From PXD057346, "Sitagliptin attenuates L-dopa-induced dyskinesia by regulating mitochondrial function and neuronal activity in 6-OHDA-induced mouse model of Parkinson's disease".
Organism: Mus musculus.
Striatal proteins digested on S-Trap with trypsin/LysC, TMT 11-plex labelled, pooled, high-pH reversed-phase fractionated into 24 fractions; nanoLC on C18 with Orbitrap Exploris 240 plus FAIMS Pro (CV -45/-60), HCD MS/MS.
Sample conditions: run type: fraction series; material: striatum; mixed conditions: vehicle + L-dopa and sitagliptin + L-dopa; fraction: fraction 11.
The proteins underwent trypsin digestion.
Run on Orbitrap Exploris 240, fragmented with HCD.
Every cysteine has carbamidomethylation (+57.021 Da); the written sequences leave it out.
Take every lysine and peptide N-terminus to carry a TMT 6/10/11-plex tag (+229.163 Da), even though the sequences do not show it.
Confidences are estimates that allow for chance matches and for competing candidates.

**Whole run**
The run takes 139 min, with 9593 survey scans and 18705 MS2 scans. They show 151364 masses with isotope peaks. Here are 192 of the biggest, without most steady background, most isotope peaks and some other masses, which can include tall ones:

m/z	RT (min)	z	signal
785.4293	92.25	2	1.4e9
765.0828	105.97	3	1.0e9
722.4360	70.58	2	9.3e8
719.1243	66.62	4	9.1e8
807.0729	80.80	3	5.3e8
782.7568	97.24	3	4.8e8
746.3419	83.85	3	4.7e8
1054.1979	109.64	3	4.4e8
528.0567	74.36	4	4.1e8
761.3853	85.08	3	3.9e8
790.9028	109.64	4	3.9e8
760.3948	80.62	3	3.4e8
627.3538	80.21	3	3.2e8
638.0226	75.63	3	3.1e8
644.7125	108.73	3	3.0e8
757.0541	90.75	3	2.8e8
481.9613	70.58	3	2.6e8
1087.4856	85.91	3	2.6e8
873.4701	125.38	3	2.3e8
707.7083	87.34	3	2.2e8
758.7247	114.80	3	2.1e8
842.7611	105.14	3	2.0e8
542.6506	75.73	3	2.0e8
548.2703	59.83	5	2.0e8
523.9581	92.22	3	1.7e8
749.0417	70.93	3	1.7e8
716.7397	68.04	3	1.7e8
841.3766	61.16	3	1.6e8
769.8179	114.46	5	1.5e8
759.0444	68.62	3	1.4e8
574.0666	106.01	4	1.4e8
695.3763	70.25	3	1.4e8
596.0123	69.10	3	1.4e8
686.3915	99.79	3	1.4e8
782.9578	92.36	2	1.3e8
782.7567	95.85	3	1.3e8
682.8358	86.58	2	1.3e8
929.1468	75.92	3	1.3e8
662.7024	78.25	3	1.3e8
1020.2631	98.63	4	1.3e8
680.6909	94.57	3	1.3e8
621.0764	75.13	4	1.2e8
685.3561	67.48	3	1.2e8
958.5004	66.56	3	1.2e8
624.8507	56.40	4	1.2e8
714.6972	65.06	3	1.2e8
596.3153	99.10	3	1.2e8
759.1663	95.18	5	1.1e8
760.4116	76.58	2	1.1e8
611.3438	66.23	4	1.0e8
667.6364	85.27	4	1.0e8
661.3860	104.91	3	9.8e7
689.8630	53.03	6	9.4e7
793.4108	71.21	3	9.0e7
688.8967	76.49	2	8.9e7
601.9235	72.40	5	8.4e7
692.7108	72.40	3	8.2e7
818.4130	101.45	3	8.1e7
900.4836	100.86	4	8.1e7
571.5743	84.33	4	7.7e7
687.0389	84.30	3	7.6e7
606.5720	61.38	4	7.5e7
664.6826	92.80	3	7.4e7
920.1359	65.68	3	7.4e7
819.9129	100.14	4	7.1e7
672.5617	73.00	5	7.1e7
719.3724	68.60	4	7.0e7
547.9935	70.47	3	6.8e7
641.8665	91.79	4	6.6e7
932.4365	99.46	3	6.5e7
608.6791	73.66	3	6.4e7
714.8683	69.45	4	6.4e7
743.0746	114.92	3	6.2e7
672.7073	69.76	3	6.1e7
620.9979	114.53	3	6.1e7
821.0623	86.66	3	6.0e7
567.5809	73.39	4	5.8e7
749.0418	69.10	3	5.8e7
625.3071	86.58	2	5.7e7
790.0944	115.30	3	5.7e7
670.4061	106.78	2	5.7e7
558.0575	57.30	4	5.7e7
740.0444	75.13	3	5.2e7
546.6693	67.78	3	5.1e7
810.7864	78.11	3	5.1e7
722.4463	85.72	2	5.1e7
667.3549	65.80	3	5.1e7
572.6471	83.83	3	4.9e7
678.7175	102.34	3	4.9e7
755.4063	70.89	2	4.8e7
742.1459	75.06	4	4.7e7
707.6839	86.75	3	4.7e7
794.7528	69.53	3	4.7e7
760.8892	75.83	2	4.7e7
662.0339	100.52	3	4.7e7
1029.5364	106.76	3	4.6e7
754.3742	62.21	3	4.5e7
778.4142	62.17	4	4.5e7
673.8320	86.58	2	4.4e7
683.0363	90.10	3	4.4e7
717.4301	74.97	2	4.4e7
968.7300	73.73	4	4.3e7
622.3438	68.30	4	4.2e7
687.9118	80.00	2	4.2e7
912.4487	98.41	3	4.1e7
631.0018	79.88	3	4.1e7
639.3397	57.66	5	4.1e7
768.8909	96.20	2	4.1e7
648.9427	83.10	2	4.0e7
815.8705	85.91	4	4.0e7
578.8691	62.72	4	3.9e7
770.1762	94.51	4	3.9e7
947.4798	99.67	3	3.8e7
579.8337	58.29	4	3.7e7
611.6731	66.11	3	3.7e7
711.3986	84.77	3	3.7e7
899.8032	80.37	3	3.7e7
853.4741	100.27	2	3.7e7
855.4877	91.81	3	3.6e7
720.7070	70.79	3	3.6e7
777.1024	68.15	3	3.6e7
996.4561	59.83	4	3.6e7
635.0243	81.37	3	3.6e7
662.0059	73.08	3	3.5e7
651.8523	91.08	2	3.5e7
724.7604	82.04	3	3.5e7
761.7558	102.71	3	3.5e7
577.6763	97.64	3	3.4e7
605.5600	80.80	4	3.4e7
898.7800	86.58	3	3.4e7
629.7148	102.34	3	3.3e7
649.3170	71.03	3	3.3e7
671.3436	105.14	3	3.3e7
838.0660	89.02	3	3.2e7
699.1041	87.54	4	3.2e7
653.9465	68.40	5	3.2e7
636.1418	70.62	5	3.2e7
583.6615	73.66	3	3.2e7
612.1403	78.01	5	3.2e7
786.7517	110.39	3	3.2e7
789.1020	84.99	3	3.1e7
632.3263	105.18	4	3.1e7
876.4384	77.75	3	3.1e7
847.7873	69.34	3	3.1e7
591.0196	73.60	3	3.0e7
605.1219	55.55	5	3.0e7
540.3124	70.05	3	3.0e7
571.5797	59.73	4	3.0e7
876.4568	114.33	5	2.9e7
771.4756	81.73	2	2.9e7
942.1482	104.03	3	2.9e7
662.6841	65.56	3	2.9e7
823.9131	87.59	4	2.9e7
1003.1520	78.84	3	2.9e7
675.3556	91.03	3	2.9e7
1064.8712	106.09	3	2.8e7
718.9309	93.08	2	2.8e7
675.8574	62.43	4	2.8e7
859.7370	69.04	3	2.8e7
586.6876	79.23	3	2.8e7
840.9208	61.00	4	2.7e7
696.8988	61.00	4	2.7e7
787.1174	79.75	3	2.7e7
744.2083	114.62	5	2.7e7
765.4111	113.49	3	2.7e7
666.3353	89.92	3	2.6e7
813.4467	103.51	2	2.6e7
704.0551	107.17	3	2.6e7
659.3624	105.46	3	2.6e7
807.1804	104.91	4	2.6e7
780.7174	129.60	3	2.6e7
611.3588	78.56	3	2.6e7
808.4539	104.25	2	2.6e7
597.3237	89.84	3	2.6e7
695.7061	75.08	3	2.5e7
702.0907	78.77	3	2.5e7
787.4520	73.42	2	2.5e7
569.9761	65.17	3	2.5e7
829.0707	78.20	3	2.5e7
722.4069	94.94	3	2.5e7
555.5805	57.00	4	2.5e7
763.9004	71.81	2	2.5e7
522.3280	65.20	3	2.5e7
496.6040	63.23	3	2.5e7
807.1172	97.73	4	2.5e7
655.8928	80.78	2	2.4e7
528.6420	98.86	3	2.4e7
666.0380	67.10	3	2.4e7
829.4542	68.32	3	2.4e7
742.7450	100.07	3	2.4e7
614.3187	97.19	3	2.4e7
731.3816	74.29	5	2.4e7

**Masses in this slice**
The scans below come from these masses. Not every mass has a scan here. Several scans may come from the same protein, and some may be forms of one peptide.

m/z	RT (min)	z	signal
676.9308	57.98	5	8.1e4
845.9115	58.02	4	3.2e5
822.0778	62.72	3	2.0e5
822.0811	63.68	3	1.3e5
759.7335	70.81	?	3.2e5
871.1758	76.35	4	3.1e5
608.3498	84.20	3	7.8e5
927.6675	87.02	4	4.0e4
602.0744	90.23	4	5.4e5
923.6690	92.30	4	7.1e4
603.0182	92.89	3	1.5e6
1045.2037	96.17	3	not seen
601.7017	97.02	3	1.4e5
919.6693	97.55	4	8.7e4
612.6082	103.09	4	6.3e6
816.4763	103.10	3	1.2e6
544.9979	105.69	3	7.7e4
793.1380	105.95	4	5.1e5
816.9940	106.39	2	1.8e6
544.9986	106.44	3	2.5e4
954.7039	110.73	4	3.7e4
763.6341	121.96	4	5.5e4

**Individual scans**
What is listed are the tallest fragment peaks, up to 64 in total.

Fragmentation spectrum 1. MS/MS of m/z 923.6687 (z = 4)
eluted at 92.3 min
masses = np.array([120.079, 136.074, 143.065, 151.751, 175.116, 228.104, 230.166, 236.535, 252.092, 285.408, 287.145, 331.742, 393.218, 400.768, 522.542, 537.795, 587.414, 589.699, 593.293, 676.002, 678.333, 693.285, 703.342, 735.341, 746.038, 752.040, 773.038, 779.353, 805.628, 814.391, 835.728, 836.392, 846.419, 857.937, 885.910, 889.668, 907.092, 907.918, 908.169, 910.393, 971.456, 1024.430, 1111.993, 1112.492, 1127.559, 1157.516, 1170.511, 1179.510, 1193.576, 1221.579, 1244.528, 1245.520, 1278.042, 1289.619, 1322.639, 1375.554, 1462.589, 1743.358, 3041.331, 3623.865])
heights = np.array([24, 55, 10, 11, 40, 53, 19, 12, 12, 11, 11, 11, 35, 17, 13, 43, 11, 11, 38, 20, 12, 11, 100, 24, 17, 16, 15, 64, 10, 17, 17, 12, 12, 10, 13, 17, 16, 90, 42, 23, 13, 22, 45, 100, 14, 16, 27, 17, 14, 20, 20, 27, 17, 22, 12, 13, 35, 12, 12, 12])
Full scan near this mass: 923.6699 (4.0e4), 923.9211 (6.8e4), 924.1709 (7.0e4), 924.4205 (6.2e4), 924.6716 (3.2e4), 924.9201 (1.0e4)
Interpretation: KTGMM(+15.99)DTDDFRACLISMGYNMGEAEFAR (prob. 50%); KTGM(+15.99)MDTDDFRACLISMGYNMGEAEFAR (prob. 40%)
Peak identities for the first candidate: y1 at 175.12; y3 at 393.22; y5 at 593.29; y7 at 779.35; y8 at 910.39; y9 at 1024.43; y11 at 1244.53; y12 at 1375.55; y13 at 1462.59; y19 2+ at 1111.99; b1 at 587.41; b9 2+ at 735.34; b16 3+ at 773.04; b18 3+ at 835.73; imm. F at 120.08; imm. Y at 136.07; cleaved tag at 230.17; y19 2+ isotope at 1112.49

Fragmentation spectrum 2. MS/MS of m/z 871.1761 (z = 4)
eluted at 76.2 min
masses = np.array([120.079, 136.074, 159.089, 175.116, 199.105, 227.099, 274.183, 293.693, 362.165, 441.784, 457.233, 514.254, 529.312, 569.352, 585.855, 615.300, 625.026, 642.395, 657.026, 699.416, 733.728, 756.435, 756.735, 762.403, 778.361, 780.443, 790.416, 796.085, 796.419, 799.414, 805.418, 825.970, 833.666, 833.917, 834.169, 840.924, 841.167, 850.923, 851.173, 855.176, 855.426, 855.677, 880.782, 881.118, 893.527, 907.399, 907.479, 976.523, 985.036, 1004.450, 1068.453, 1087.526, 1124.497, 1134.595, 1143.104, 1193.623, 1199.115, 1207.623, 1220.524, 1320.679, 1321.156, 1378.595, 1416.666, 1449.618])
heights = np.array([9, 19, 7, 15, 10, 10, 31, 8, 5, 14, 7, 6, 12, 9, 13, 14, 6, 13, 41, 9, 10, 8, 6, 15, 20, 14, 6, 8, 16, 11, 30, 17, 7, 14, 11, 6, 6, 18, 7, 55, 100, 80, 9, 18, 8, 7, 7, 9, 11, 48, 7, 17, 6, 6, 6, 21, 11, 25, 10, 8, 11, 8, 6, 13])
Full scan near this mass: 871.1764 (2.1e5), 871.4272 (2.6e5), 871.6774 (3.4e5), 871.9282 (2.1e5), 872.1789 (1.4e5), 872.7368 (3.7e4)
Interpretation: LSRPNIFILNNRWDASASEPEYM(+15.99)EEVR (prob. 90%)
Peak identities: y1 at 175.12; y2 at 274.18; y8 at 1068.45; b3 2+ at 293.69; b7 2+ at 529.31; b8 2+ at 585.86; b9 2+ at 642.40; b10 2+ at 699.42; b11 2+ at 756.44; b14 2+ at 985.04; b14 3+ at 657.03; b18 2+ at 1143.10; b18 3+ at 762.40; b19 2+ at 1207.62; b19 3+ at 805.42; b21 2+ at 1320.68; b21 3+ at 880.78; y4-H2O at 514.25; y5-CH4SO at 615.30; y6-CH4SO at 778.36; y7-CH4SO at 907.40; y8-CH4SO at 1004.45; y10-CH4SO at 1220.52; y12-CH4SO at 1378.60; y13-CH4SO at 1449.62; b3-NH3 at 569.35; b5-NH3 at 780.44; b6-NH3 at 893.53; b12-NH3 2+ at 825.97; b14-NH3 2+ at 976.52; b18-NH3 2+ at 1134.60; b19-NH3 2+ at 1199.12; precursor-CH4SO 4+ at 855.18; imm. F at 120.08; imm. Y at 136.07; imm. W at 159.09; precursor-CH4SO 4+ isotope at 855.43; precursor-CH4SO 4+ 2nd isotope at 855.68; b21 3+ isotope at 881.12

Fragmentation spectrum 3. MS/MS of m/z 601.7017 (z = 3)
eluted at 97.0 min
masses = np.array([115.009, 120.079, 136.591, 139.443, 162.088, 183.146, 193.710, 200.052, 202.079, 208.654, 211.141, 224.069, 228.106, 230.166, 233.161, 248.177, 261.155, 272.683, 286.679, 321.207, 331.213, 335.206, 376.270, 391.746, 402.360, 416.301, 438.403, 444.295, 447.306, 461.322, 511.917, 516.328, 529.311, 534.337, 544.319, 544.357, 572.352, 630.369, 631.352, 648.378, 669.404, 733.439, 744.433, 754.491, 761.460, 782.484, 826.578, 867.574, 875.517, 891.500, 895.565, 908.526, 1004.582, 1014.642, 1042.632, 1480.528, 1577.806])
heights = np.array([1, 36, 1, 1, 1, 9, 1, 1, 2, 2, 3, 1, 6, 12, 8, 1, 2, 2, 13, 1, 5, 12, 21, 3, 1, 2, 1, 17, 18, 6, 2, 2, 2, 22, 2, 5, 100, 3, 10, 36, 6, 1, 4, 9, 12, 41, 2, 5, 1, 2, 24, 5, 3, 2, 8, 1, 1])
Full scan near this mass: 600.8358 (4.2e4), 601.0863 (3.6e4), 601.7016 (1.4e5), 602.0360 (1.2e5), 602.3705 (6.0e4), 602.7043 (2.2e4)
Interpretation: TLQPLLFINSAK (prob. 99%)
Peak identities: y1 at 376.27; y2 at 447.31; y3 at 534.34; y4 at 648.38; y5 at 761.46; y6 at 908.53; b1 at 331.21; b2 at 444.30; b3 at 572.35; b4 at 669.40; b5 at 782.48; b6 at 895.57; b7 at 1042.63; y3-H2O at 516.33; y4-H2O at 630.37; y4-NH3 at 631.35; y5-NH3 at 744.43; y6-NH3 at 891.50; y7-NH3 at 1004.58; a2 at 416.30; a3 at 544.36; a5 at 754.49; a6 at 867.57; a7 at 1014.64; internal PL-CO at 183.15; internal NS at 202.08; internal PL at 211.14; internal LF-CO at 233.16; internal LF at 261.16; imm. F at 120.08; cleaved tag at 230.17

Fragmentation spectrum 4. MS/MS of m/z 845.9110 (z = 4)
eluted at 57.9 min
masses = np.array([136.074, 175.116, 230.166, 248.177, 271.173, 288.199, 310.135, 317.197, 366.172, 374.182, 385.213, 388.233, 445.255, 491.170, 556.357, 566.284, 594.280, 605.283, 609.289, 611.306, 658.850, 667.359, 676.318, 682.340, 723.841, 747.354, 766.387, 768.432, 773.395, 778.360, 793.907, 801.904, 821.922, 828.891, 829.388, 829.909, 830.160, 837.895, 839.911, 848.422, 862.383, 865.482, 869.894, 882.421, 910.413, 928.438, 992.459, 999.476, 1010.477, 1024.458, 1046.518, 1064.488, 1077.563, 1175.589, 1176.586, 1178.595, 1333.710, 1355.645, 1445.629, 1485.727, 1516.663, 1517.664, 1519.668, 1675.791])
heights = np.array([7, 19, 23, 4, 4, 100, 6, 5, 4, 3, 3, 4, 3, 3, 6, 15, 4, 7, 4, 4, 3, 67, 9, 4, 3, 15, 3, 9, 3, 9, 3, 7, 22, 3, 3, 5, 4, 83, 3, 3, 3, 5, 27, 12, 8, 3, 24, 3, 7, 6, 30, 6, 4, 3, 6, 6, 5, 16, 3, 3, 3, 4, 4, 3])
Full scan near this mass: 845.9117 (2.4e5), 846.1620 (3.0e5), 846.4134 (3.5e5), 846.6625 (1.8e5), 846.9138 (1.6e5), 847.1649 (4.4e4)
Interpretation: SAGCAAYM(+15.99)APERIDPPDPTKPDYDIR (prob. 99%)
Peak identities: y1 at 175.12; y2 at 288.20; y4 at 566.28; y6 at 778.36; y9 at 1333.71; y9 2+ at 667.36; y11 2+ at 773.40; y12 2+ at 821.92; b1 at 317.20; b2 at 388.23; b3 at 445.26; b4 at 605.28; b5 at 676.32; b6 at 747.35; b7 at 910.41; b14 2+ at 869.89; b17 2+ at 1024.46; y2-NH3 at 271.17; y3-H2O at 385.21; y9-NH3 2+ at 658.85; b9-CH4SO at 1064.49; a7 at 882.42; precursor-CH4SO 4+ at 829.91; internal DPP at 310.14; internal PDYD at 491.17; internal PTK at 556.36; internal PERID at 611.31; internal PDPTK at 768.43; internal PPDPTK at 865.48; imm. Y at 136.07; cleaved tag at 230.17; precursor-CH4SO 4+ isotope at 830.16

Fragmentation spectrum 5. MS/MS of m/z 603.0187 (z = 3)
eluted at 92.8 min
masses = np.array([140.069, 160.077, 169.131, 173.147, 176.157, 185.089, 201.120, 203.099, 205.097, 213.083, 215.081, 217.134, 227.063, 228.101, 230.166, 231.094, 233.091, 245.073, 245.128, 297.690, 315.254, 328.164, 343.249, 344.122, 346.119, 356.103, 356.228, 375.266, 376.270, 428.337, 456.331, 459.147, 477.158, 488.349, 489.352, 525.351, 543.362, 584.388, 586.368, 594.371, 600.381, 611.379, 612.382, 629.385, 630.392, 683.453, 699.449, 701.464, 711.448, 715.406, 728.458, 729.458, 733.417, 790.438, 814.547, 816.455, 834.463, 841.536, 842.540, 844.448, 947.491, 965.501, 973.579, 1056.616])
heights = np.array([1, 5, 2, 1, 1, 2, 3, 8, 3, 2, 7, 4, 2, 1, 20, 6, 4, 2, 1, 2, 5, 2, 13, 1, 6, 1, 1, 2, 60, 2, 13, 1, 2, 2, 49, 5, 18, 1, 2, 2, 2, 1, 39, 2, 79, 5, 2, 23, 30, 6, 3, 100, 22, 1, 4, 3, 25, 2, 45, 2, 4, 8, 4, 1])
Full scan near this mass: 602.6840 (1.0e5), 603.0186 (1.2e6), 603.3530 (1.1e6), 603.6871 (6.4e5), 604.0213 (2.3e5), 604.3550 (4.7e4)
Interpretation: IISSVIMTEDIK (prob. 99%)
Peak identities: y1 at 376.27; y2 at 489.35; y4 at 733.42; y5 at 834.46; y6 at 965.50; b1 at 343.25; b2 at 456.33; b3 at 543.36; b4 at 630.39; b5 at 729.46; b6 at 842.54; b7 at 973.58; y3-H2O at 586.37; y4-H2O at 715.41; y5-H2O at 816.46; y6-H2O at 947.49; b3-H2O at 525.35; b4-H2O at 612.38; b5-H2O at 711.45; b8-H2O at 1056.62; a1 at 315.25; a2 at 428.34; a5 at 701.46; a6 at 814.55; internal IS at 201.12; internal TE-CO at 203.10; internal MT-CO at 205.10; internal TE-H2O at 213.08; internal MT-H2O at 215.08; internal IM-CO at 217.13; internal ED-H2O at 227.06; internal TE at 231.09; internal MT at 233.09; internal ED at 245.07; internal IM at 245.13; internal TED at 346.12; internal MTED at 477.16; cleaved tag at 230.17

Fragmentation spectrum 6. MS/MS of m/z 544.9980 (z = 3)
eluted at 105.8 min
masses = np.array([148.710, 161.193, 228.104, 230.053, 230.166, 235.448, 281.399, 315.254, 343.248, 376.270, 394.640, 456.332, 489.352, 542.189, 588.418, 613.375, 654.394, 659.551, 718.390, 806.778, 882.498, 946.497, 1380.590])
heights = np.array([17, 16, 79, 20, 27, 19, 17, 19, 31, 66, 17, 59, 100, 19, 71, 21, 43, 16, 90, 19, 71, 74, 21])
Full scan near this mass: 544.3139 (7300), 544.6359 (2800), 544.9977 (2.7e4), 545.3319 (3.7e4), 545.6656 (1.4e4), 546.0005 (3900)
Interpretation: ILM(+15.99)DLDVVLK (prob. 99%)
Peak identities: y1 at 376.27; y2 at 489.35; y3 at 588.42; b1 at 343.25; b2 at 456.33; b4 at 718.39; b6 at 946.50; b4-CH4SO at 654.39; b6-CH4SO at 882.50; a1 at 315.25; cleaved tag at 230.17

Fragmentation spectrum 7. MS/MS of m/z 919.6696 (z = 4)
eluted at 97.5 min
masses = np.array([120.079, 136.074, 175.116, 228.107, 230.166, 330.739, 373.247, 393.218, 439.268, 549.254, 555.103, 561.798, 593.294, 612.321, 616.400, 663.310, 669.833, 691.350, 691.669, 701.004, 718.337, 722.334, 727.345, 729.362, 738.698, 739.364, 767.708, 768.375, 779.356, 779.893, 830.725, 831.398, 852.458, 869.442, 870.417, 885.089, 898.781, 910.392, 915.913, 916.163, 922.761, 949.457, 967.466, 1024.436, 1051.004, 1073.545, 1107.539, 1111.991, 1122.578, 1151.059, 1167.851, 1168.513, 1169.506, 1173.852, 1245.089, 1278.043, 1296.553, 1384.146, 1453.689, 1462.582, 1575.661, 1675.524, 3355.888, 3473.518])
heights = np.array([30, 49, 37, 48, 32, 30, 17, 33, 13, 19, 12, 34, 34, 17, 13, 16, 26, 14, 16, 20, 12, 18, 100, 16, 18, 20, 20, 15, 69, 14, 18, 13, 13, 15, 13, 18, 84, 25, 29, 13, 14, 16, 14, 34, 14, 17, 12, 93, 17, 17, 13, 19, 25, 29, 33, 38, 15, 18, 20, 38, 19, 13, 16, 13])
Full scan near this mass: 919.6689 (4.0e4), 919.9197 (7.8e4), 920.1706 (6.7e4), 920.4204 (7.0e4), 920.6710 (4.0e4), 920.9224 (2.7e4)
Interpretation: KTGMMDTDDFRACLISMGYNMGEAEFAR (prob. 99%)
Peak identities: y1 at 175.12; y3 at 393.22; y5 at 593.29; y6 at 722.33; y7 at 779.36; y8 at 910.39; y9 at 1024.44; y13 at 1462.58; y14 at 1575.66; y19 2+ at 1111.99; y20 2+ at 1169.51; b3 2+ at 373.25; b6 at 1122.58; b6 2+ at 561.80; b7 2+ at 612.32; b8 2+ at 669.83; b9 at 1453.69; b9 2+ at 727.35; b13 3+ at 663.31; b14 2+ at 1051.00; b14 3+ at 701.00; b15 2+ at 1107.54; b15 3+ at 738.70; b16 2+ at 1151.06; b16 3+ at 767.71; b18 2+ at 1245.09; b20 3+ at 922.76; b27 3+ at 1167.85; b9-H2O 2+ at 718.34; b11-NH3 2+ at 870.42; imm. F at 120.08; imm. Y at 136.07; cleaved tag at 230.17

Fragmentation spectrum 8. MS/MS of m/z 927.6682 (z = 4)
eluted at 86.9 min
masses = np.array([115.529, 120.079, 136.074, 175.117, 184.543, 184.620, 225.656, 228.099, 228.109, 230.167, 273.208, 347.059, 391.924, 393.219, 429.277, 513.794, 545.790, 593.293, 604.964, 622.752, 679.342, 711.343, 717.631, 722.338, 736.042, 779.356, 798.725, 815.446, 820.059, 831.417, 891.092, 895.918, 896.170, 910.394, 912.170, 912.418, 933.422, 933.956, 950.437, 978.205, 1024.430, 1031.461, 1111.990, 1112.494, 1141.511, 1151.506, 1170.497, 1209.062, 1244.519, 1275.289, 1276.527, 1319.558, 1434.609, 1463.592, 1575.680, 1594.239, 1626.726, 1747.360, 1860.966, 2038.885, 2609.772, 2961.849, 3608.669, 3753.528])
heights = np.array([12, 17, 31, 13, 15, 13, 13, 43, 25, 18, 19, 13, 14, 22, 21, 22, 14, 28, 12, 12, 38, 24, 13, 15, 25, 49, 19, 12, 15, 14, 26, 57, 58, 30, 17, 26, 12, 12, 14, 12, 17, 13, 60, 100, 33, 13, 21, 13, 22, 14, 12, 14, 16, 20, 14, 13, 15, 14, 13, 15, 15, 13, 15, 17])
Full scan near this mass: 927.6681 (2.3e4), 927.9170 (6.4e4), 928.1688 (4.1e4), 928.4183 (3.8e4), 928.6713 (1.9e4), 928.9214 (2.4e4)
Compared with scan 7, this peptide measures about 31.99 Da heavier. Recurring here: scan 7's y3, y5, y6, y7, y8, y9, y14 and y19 2+. Moved by the same mass, divided by the ion's charge: that scan's b20 3+ to 933.42.
Interpretation: KTGM(+15.99)M(+15.99)DTDDFRACLISMGYNMGEAEFAR (prob. 90%)
Peak identities: y1 at 175.12; y3 at 393.22; y5 at 593.29; y6 at 722.34; y7 at 779.36; y8 at 910.39; y9 at 1024.43; y11 at 1244.52; y11 2+ at 622.75; y14 at 1575.68; y19 2+ at 1111.99; b20 3+ at 933.42; imm. F at 120.08; imm. Y at 136.07; cleaved tag at 230.17; y19 2+ isotope at 1112.49

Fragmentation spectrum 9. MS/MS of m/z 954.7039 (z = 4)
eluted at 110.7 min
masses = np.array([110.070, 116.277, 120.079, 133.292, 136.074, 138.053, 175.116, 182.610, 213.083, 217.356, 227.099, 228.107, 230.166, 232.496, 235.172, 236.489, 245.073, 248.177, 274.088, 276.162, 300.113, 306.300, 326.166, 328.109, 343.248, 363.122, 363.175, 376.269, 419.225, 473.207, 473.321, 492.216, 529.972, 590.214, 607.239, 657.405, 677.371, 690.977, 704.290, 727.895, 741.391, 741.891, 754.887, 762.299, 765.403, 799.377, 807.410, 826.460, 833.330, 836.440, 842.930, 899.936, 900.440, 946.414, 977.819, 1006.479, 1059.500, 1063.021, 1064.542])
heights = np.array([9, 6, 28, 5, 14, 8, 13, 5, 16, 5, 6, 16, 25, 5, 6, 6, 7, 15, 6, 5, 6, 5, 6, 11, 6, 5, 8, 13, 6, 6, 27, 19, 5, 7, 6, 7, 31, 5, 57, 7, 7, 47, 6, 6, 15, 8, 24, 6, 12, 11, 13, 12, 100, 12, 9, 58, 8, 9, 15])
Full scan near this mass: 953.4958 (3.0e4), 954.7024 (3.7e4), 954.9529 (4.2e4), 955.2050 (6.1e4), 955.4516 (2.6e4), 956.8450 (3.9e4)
Interpretation: KTQQFFDEMADPDLLEESSSLLEPN(+0.98)EMGR (prob. 99%)
Peak identities: y1 at 175.12; y3 at 363.18; y4 at 492.22; y5 at 607.24; y6 at 704.29; y7 at 833.33; y8 at 946.41; y9 at 1059.50; b7 2+ at 677.37; b8 2+ at 741.89; b9 2+ at 807.41; b10 2+ at 842.93; b11 2+ at 900.44; b13 2+ at 1006.48; b14 2+ at 1063.02; y5-NH3 at 590.21; internal DP at 213.08; internal EP at 227.10; internal DE at 245.07; internal PDL at 326.17; internal DPD at 328.11; imm. F at 120.08; cleaved tag at 230.17

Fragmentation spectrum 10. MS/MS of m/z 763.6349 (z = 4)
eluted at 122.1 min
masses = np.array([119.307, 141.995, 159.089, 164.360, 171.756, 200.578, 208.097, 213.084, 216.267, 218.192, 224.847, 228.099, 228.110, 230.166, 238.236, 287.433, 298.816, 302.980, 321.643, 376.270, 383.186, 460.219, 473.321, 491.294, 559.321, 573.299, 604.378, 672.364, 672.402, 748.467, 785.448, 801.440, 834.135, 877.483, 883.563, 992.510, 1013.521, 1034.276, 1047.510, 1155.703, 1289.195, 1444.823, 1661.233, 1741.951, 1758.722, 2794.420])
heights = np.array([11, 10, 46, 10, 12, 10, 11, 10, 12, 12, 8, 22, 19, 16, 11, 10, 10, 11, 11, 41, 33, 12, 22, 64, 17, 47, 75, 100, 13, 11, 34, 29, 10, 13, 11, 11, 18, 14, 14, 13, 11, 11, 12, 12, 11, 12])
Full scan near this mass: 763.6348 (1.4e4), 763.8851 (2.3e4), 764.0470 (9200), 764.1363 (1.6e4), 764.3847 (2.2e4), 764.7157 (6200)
Interpretation: DDLVLM(+15.99)DSPGIDVTTELDSWIDK (prob. 90%)
Peak identities: y1 at 376.27; y2 at 491.29; y3 at 604.38; y5 at 877.48; y6 at 992.51; b2 at 460.22; b3 at 573.30; b4 at 672.36; b5 at 785.45; b7 at 1047.51; internal PGID at 383.19; imm. W at 159.09; cleaved tag at 230.17

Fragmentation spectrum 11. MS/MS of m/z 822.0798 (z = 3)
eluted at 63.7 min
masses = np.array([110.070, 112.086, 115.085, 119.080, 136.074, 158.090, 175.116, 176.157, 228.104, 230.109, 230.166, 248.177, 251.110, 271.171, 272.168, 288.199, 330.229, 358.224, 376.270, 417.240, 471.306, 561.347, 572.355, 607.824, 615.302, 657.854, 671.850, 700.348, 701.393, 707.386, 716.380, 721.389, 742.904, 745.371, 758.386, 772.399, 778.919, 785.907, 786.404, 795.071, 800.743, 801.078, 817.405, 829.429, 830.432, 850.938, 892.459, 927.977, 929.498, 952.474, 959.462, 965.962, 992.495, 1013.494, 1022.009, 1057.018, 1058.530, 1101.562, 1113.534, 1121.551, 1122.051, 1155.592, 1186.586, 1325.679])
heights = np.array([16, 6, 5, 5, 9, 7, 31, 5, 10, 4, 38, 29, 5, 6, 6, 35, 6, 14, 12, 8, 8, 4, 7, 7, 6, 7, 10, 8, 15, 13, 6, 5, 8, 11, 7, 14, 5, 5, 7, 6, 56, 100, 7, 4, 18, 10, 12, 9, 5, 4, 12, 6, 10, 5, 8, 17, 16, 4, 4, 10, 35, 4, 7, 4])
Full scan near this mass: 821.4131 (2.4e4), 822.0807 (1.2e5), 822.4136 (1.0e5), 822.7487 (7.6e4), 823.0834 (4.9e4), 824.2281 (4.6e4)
Interpretation: QITEEVERQVSTAM(+15.99)AEEIR (prob. 99%)
Peak identities: y1 at 175.12; y2 at 288.20; y3 at 417.24; b1 at 358.22; b2 at 471.31; b3 at 572.36; b4 at 701.39; b5 at 830.43; b6 at 929.50; b7 at 1058.53; b8 2+ at 607.82; b9 2+ at 671.85; b10 2+ at 721.39; b13 2+ at 850.94; y1-NH3 at 158.09; y2-NH3 at 271.17; y6-CH4SO at 700.35; y9-CH4SO at 959.46; y11-CH4SO at 1186.59; b9-NH3 at 1325.68; a1 at 330.23; precursor-CH4SO 3+ at 800.74; imm. R-NH3 at 112.09; cleaved tag at 230.17; precursor-CH4SO 3+ isotope at 801.08

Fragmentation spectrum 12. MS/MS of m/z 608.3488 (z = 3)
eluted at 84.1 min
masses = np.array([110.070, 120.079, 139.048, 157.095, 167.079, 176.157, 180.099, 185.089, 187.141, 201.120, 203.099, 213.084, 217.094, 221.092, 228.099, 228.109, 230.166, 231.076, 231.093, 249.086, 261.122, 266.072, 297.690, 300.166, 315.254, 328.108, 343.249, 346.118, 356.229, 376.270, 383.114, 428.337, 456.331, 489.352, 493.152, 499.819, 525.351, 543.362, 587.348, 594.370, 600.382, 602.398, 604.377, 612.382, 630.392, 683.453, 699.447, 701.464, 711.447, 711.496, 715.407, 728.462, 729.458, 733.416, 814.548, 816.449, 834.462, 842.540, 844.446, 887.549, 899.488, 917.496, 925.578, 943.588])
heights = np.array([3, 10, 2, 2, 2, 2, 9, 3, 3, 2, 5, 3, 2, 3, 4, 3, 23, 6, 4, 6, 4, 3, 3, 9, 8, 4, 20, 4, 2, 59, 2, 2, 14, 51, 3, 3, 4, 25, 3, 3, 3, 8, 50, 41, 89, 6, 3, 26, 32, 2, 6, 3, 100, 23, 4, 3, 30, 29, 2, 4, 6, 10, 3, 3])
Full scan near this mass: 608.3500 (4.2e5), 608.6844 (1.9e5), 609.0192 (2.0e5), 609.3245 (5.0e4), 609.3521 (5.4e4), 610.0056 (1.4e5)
Relative to scan 5, this peptide measures about 15.99 Da heavier. Recurring here: scan 5's b3, b4, b5, b6, y1, y2, y4 and y5.
Interpretation: IISSVIM(+15.99)TEDIK (prob. 99%)
Peak identities: y1 at 376.27; y2 at 489.35; y3 at 604.38; y4 at 733.42; y5 at 834.46; b1 at 343.25; b2 at 456.33; b3 at 543.36; b4 at 630.39; b5 at 729.46; b6 at 842.54; y3-NH3 at 587.35; y4-H2O at 715.41; y5-H2O at 816.45; y6-CH4SO at 917.50; b3-H2O at 525.35; b4-H2O at 612.38; b5-H2O at 711.45; b7-CH4SO at 925.58; a1 at 315.25; a2 at 428.34; a4 at 602.40; a5 at 701.46; a6 at 814.55; internal IS at 201.12; internal TE-CO at 203.10; internal TE-H2O at 213.08; internal M(+15.99)T-CO at 221.09; internal M(+15.99)T-H2O at 231.08; internal TE at 231.09; internal M(+15.99)T at 249.09; internal IM(+15.99) at 261.12; internal TED-H2O at 328.11; internal TED at 346.12; internal M(+15.99)TED at 493.15; cleaved tag at 230.17

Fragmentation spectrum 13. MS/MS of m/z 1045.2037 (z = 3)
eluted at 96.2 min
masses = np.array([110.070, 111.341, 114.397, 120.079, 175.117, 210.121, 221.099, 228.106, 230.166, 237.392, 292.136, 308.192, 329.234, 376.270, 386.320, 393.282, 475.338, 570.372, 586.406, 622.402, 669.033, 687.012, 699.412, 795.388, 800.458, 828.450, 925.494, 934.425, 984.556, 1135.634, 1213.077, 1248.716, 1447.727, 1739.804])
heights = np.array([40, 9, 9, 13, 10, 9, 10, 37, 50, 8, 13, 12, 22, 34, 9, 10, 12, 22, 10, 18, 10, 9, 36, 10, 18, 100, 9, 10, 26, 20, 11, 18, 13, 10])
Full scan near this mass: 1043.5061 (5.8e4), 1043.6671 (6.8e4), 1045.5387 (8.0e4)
Interpretation: VLQEEPPLLPGHM(+15.99)GFSGDFQSFVK (prob. 90%)
Peak identities: y1 at 376.27; y2 at 475.34; y3 at 622.40; y6 at 984.56; y11 at 1447.73; b1 at 329.23; b3 at 570.37; b4 at 699.41; b5 at 828.45; b6 at 925.49; b8 at 1135.63; b9 at 1248.72; b20 2+ at 1213.08; y15-H2O 2+ at 934.43; a5 at 800.46; internal PGH at 292.14; internal PPL at 308.19; imm. H at 110.07; imm. F at 120.08; cleaved tag at 230.17

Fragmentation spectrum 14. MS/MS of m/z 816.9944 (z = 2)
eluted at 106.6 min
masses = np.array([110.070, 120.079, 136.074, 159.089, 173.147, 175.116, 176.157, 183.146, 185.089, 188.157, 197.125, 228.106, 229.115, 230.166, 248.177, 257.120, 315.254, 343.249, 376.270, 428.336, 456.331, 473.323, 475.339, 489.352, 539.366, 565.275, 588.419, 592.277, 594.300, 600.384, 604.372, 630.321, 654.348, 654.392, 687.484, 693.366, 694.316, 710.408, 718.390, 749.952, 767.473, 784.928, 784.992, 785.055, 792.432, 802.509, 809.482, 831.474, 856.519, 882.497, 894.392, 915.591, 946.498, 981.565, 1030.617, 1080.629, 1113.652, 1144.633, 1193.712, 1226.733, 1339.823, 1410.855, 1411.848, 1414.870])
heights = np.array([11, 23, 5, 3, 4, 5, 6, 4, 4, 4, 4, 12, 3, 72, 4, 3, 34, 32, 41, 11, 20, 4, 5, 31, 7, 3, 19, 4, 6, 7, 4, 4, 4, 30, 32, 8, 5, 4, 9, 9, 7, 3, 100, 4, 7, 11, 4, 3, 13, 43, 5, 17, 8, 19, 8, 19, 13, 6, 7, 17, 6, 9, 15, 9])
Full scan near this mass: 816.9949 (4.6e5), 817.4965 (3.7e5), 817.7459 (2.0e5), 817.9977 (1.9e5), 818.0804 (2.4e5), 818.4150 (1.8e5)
The same neutral mass as scan 6, at another charge. Recurring here: that scan's b1, b2, b4, b6, y1, y2 and y3.
Interpretation: ILM(+15.99)DLDVVLK (prob. 99%)
Peak identities: y1 at 376.27; y2 at 489.35; y3 at 588.42; y4 at 687.48; y5 at 802.51; y6 at 915.59; y7 at 1030.62; b1 at 343.25; b2 at 456.33; b4 at 718.39; b5 at 831.47; b6 at 946.50; b8 at 1144.63; y8-CH4SO at 1113.65; y9-CH4SO at 1226.73; b3-CH4SO at 539.37; b4-CH4SO at 654.39; b5-CH4SO at 767.47; b6-CH4SO at 882.50; b7-CH4SO at 981.57; b8-CH4SO at 1080.63; b9-CH4SO at 1193.71; a1 at 315.25; a2 at 428.34; precursor-CH4SO 2+ at 784.99; cleaved tag at 230.17

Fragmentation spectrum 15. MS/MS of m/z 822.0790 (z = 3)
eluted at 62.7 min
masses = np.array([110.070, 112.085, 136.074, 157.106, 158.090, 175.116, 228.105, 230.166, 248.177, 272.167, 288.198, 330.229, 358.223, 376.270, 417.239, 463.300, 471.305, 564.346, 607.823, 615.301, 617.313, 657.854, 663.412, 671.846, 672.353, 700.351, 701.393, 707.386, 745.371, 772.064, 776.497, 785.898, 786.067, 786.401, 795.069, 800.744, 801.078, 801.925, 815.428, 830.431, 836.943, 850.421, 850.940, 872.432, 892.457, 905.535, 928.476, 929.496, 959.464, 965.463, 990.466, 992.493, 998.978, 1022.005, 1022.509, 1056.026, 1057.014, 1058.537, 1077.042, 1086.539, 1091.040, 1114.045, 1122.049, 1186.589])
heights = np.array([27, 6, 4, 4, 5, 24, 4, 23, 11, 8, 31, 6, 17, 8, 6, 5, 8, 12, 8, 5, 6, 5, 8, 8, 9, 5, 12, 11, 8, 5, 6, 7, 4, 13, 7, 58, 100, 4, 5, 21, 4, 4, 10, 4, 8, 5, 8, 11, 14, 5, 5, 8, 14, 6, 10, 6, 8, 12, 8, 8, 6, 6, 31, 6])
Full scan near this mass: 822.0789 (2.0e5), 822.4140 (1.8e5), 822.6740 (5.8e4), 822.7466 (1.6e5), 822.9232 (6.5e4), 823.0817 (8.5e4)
The same precursor as scan 11. Shared peaks include scan 11's b6, b7, b8 2+, b9 2+, b13 2+, y1, y2 and y3.
Interpretation: QITEEVERQVSTAM(+15.99)AEEIR (prob. 99%)
Peak identities: y1 at 175.12; y2 at 288.20; y3 at 417.24; y5 at 617.31; b1 at 358.22; b2 at 471.31; b4 at 701.39; b5 at 830.43; b6 at 929.50; b7 at 1058.54; b8 2+ at 607.82; b9 2+ at 671.85; b12 2+ at 815.43; b13 2+ at 850.94; y1-H2O at 157.11; y1-NH3 at 158.09; y6-CH4SO at 700.35; y8-CH4SO at 872.43; y9-CH4SO at 959.46; y11-CH4SO at 1186.59; a1 at 330.23; precursor-CH4SO 3+ at 800.74; imm. R-NH3 at 112.09; cleaved tag at 230.17; b9 2+ isotope at 672.35; precursor-CH4SO 3+ isotope at 801.08

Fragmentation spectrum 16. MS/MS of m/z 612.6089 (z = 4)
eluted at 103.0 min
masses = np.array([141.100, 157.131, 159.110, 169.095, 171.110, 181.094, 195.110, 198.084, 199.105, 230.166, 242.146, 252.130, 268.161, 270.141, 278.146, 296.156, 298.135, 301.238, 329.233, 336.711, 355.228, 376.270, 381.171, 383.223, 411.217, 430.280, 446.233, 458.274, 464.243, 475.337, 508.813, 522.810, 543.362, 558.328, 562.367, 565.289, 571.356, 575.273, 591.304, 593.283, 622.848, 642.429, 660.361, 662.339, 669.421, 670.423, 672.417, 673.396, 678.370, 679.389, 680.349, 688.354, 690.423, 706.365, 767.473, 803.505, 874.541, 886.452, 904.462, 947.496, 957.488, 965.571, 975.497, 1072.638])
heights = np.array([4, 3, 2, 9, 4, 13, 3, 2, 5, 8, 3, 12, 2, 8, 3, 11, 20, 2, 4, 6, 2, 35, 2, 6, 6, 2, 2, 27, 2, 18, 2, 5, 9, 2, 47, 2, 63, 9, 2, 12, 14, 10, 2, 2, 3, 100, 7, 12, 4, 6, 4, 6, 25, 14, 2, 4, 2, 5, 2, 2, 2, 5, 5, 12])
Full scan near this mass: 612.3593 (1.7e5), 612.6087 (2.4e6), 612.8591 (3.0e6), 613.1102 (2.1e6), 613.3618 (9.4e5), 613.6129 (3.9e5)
Interpretation: VELVPPTPAEIPTAIQSVK (prob. 99%)
Peak identities: y1 at 376.27; y2 at 475.34; y3 at 562.37; y4 at 690.42; y5 at 803.51; y6 at 874.54; y8 at 1072.64; b1 at 329.23; b2 at 458.27; b3 at 571.36; b4 at 670.42; b5 at 767.47; b7 at 965.57; y4-H2O at 672.42; y4-NH3 at 673.40; y4-H2O 2+ at 336.71; a1 at 301.24; a2 at 430.28; a3 at 543.36; a4 at 642.43; internal PA-CO at 141.10; internal PA at 169.10; internal PT-CO at 171.11; internal PT-H2O at 181.09; internal PP at 195.11; internal PT at 199.11; internal IQ at 242.15; internal TPA-H2O at 252.13; internal TPA at 270.14; internal PPT-H2O at 278.15; internal PPT at 296.16; internal PAE at 298.14; internal IPTA at 383.22; internal PAEI at 411.22; internal PPTPA at 464.24; internal PPTPAE at 593.28; cleaved tag at 230.17

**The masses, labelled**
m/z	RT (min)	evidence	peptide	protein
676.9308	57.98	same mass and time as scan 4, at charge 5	SAGCAAYM(+15.99)APERIDPPDPTKPDYDIR	Map2k7
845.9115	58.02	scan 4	SAGCAAYM(+15.99)APERIDPPDPTKPDYDIR	Map2k7
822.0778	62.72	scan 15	QITEEVERQVSTAM(+15.99)AEEIR	Mfn2
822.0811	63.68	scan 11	QITEEVERQVSTAM(+15.99)AEEIR	Mfn2
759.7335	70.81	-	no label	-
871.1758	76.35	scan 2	LSRPNIFILNNRWDASASEPEYM(+15.99)EEVR	Mfn2
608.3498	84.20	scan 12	IISSVIM(+15.99)TEDIK	Eif4g1
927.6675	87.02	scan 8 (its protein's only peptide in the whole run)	KTGM(+15.99)M(+15.99)DTDDFRACLISMGYNMGEAEFAR	Actn1 (rests on one peptide)
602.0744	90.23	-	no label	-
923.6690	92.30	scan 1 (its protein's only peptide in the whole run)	KTGMM(+15.99)DTDDFRACLISMGYNMGEAEFAR (site uncertain)	Actn1 (rests on one peptide)
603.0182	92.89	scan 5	IISSVIMTEDIK	Eif4g1
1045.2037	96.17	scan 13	VLQEEPPLLPGHM(+15.99)GFSGDFQSFVK	Map2k7
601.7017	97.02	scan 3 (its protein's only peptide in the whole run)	TLQPLLFINSAK	Pla2g7 (rests on one peptide)
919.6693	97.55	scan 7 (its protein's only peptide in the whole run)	KTGMMDTDDFRACLISMGYNMGEAEFAR	Actn1 (rests on one peptide)
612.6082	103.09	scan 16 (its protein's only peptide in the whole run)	VELVPPTPAEIPTAIQSVK	Atp5mg (rests on one peptide)
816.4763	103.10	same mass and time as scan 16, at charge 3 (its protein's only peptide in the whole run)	VELVPPTPAEIPTAIQSVK	Atp5mg (rests on one peptide)
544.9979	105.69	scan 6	ILM(+15.99)DLDVVLK	Map2k7
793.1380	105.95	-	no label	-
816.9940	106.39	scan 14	ILM(+15.99)DLDVVLK	Map2k7
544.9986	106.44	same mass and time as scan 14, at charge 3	ILM(+15.99)DLDVVLK	Map2k7
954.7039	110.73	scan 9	KTQQFFDEMADPDLLEESSSLLEPN(+0.98)EMGR	Atp6v0a1 (or a close relative)
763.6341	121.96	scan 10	DDLVLM(+15.99)DSPGIDVTTELDSWIDK	Mfn2

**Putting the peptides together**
- Scans 2, 10, 11 and 15: 3 peptides of Mitofusin-2 (Mfn2, Q80U63). These scans cover residues 193-215, 248-274 and 421-439 of its 757 residues.
- Scans 4, 6, 13 and 14: 3 peptides of Dual specificity mitogen-activated protein kinase kinase 7 (Map2k7, Q8CE90). These scans cover residues 179-188, 293-318 and 351-374 of its 535 residues.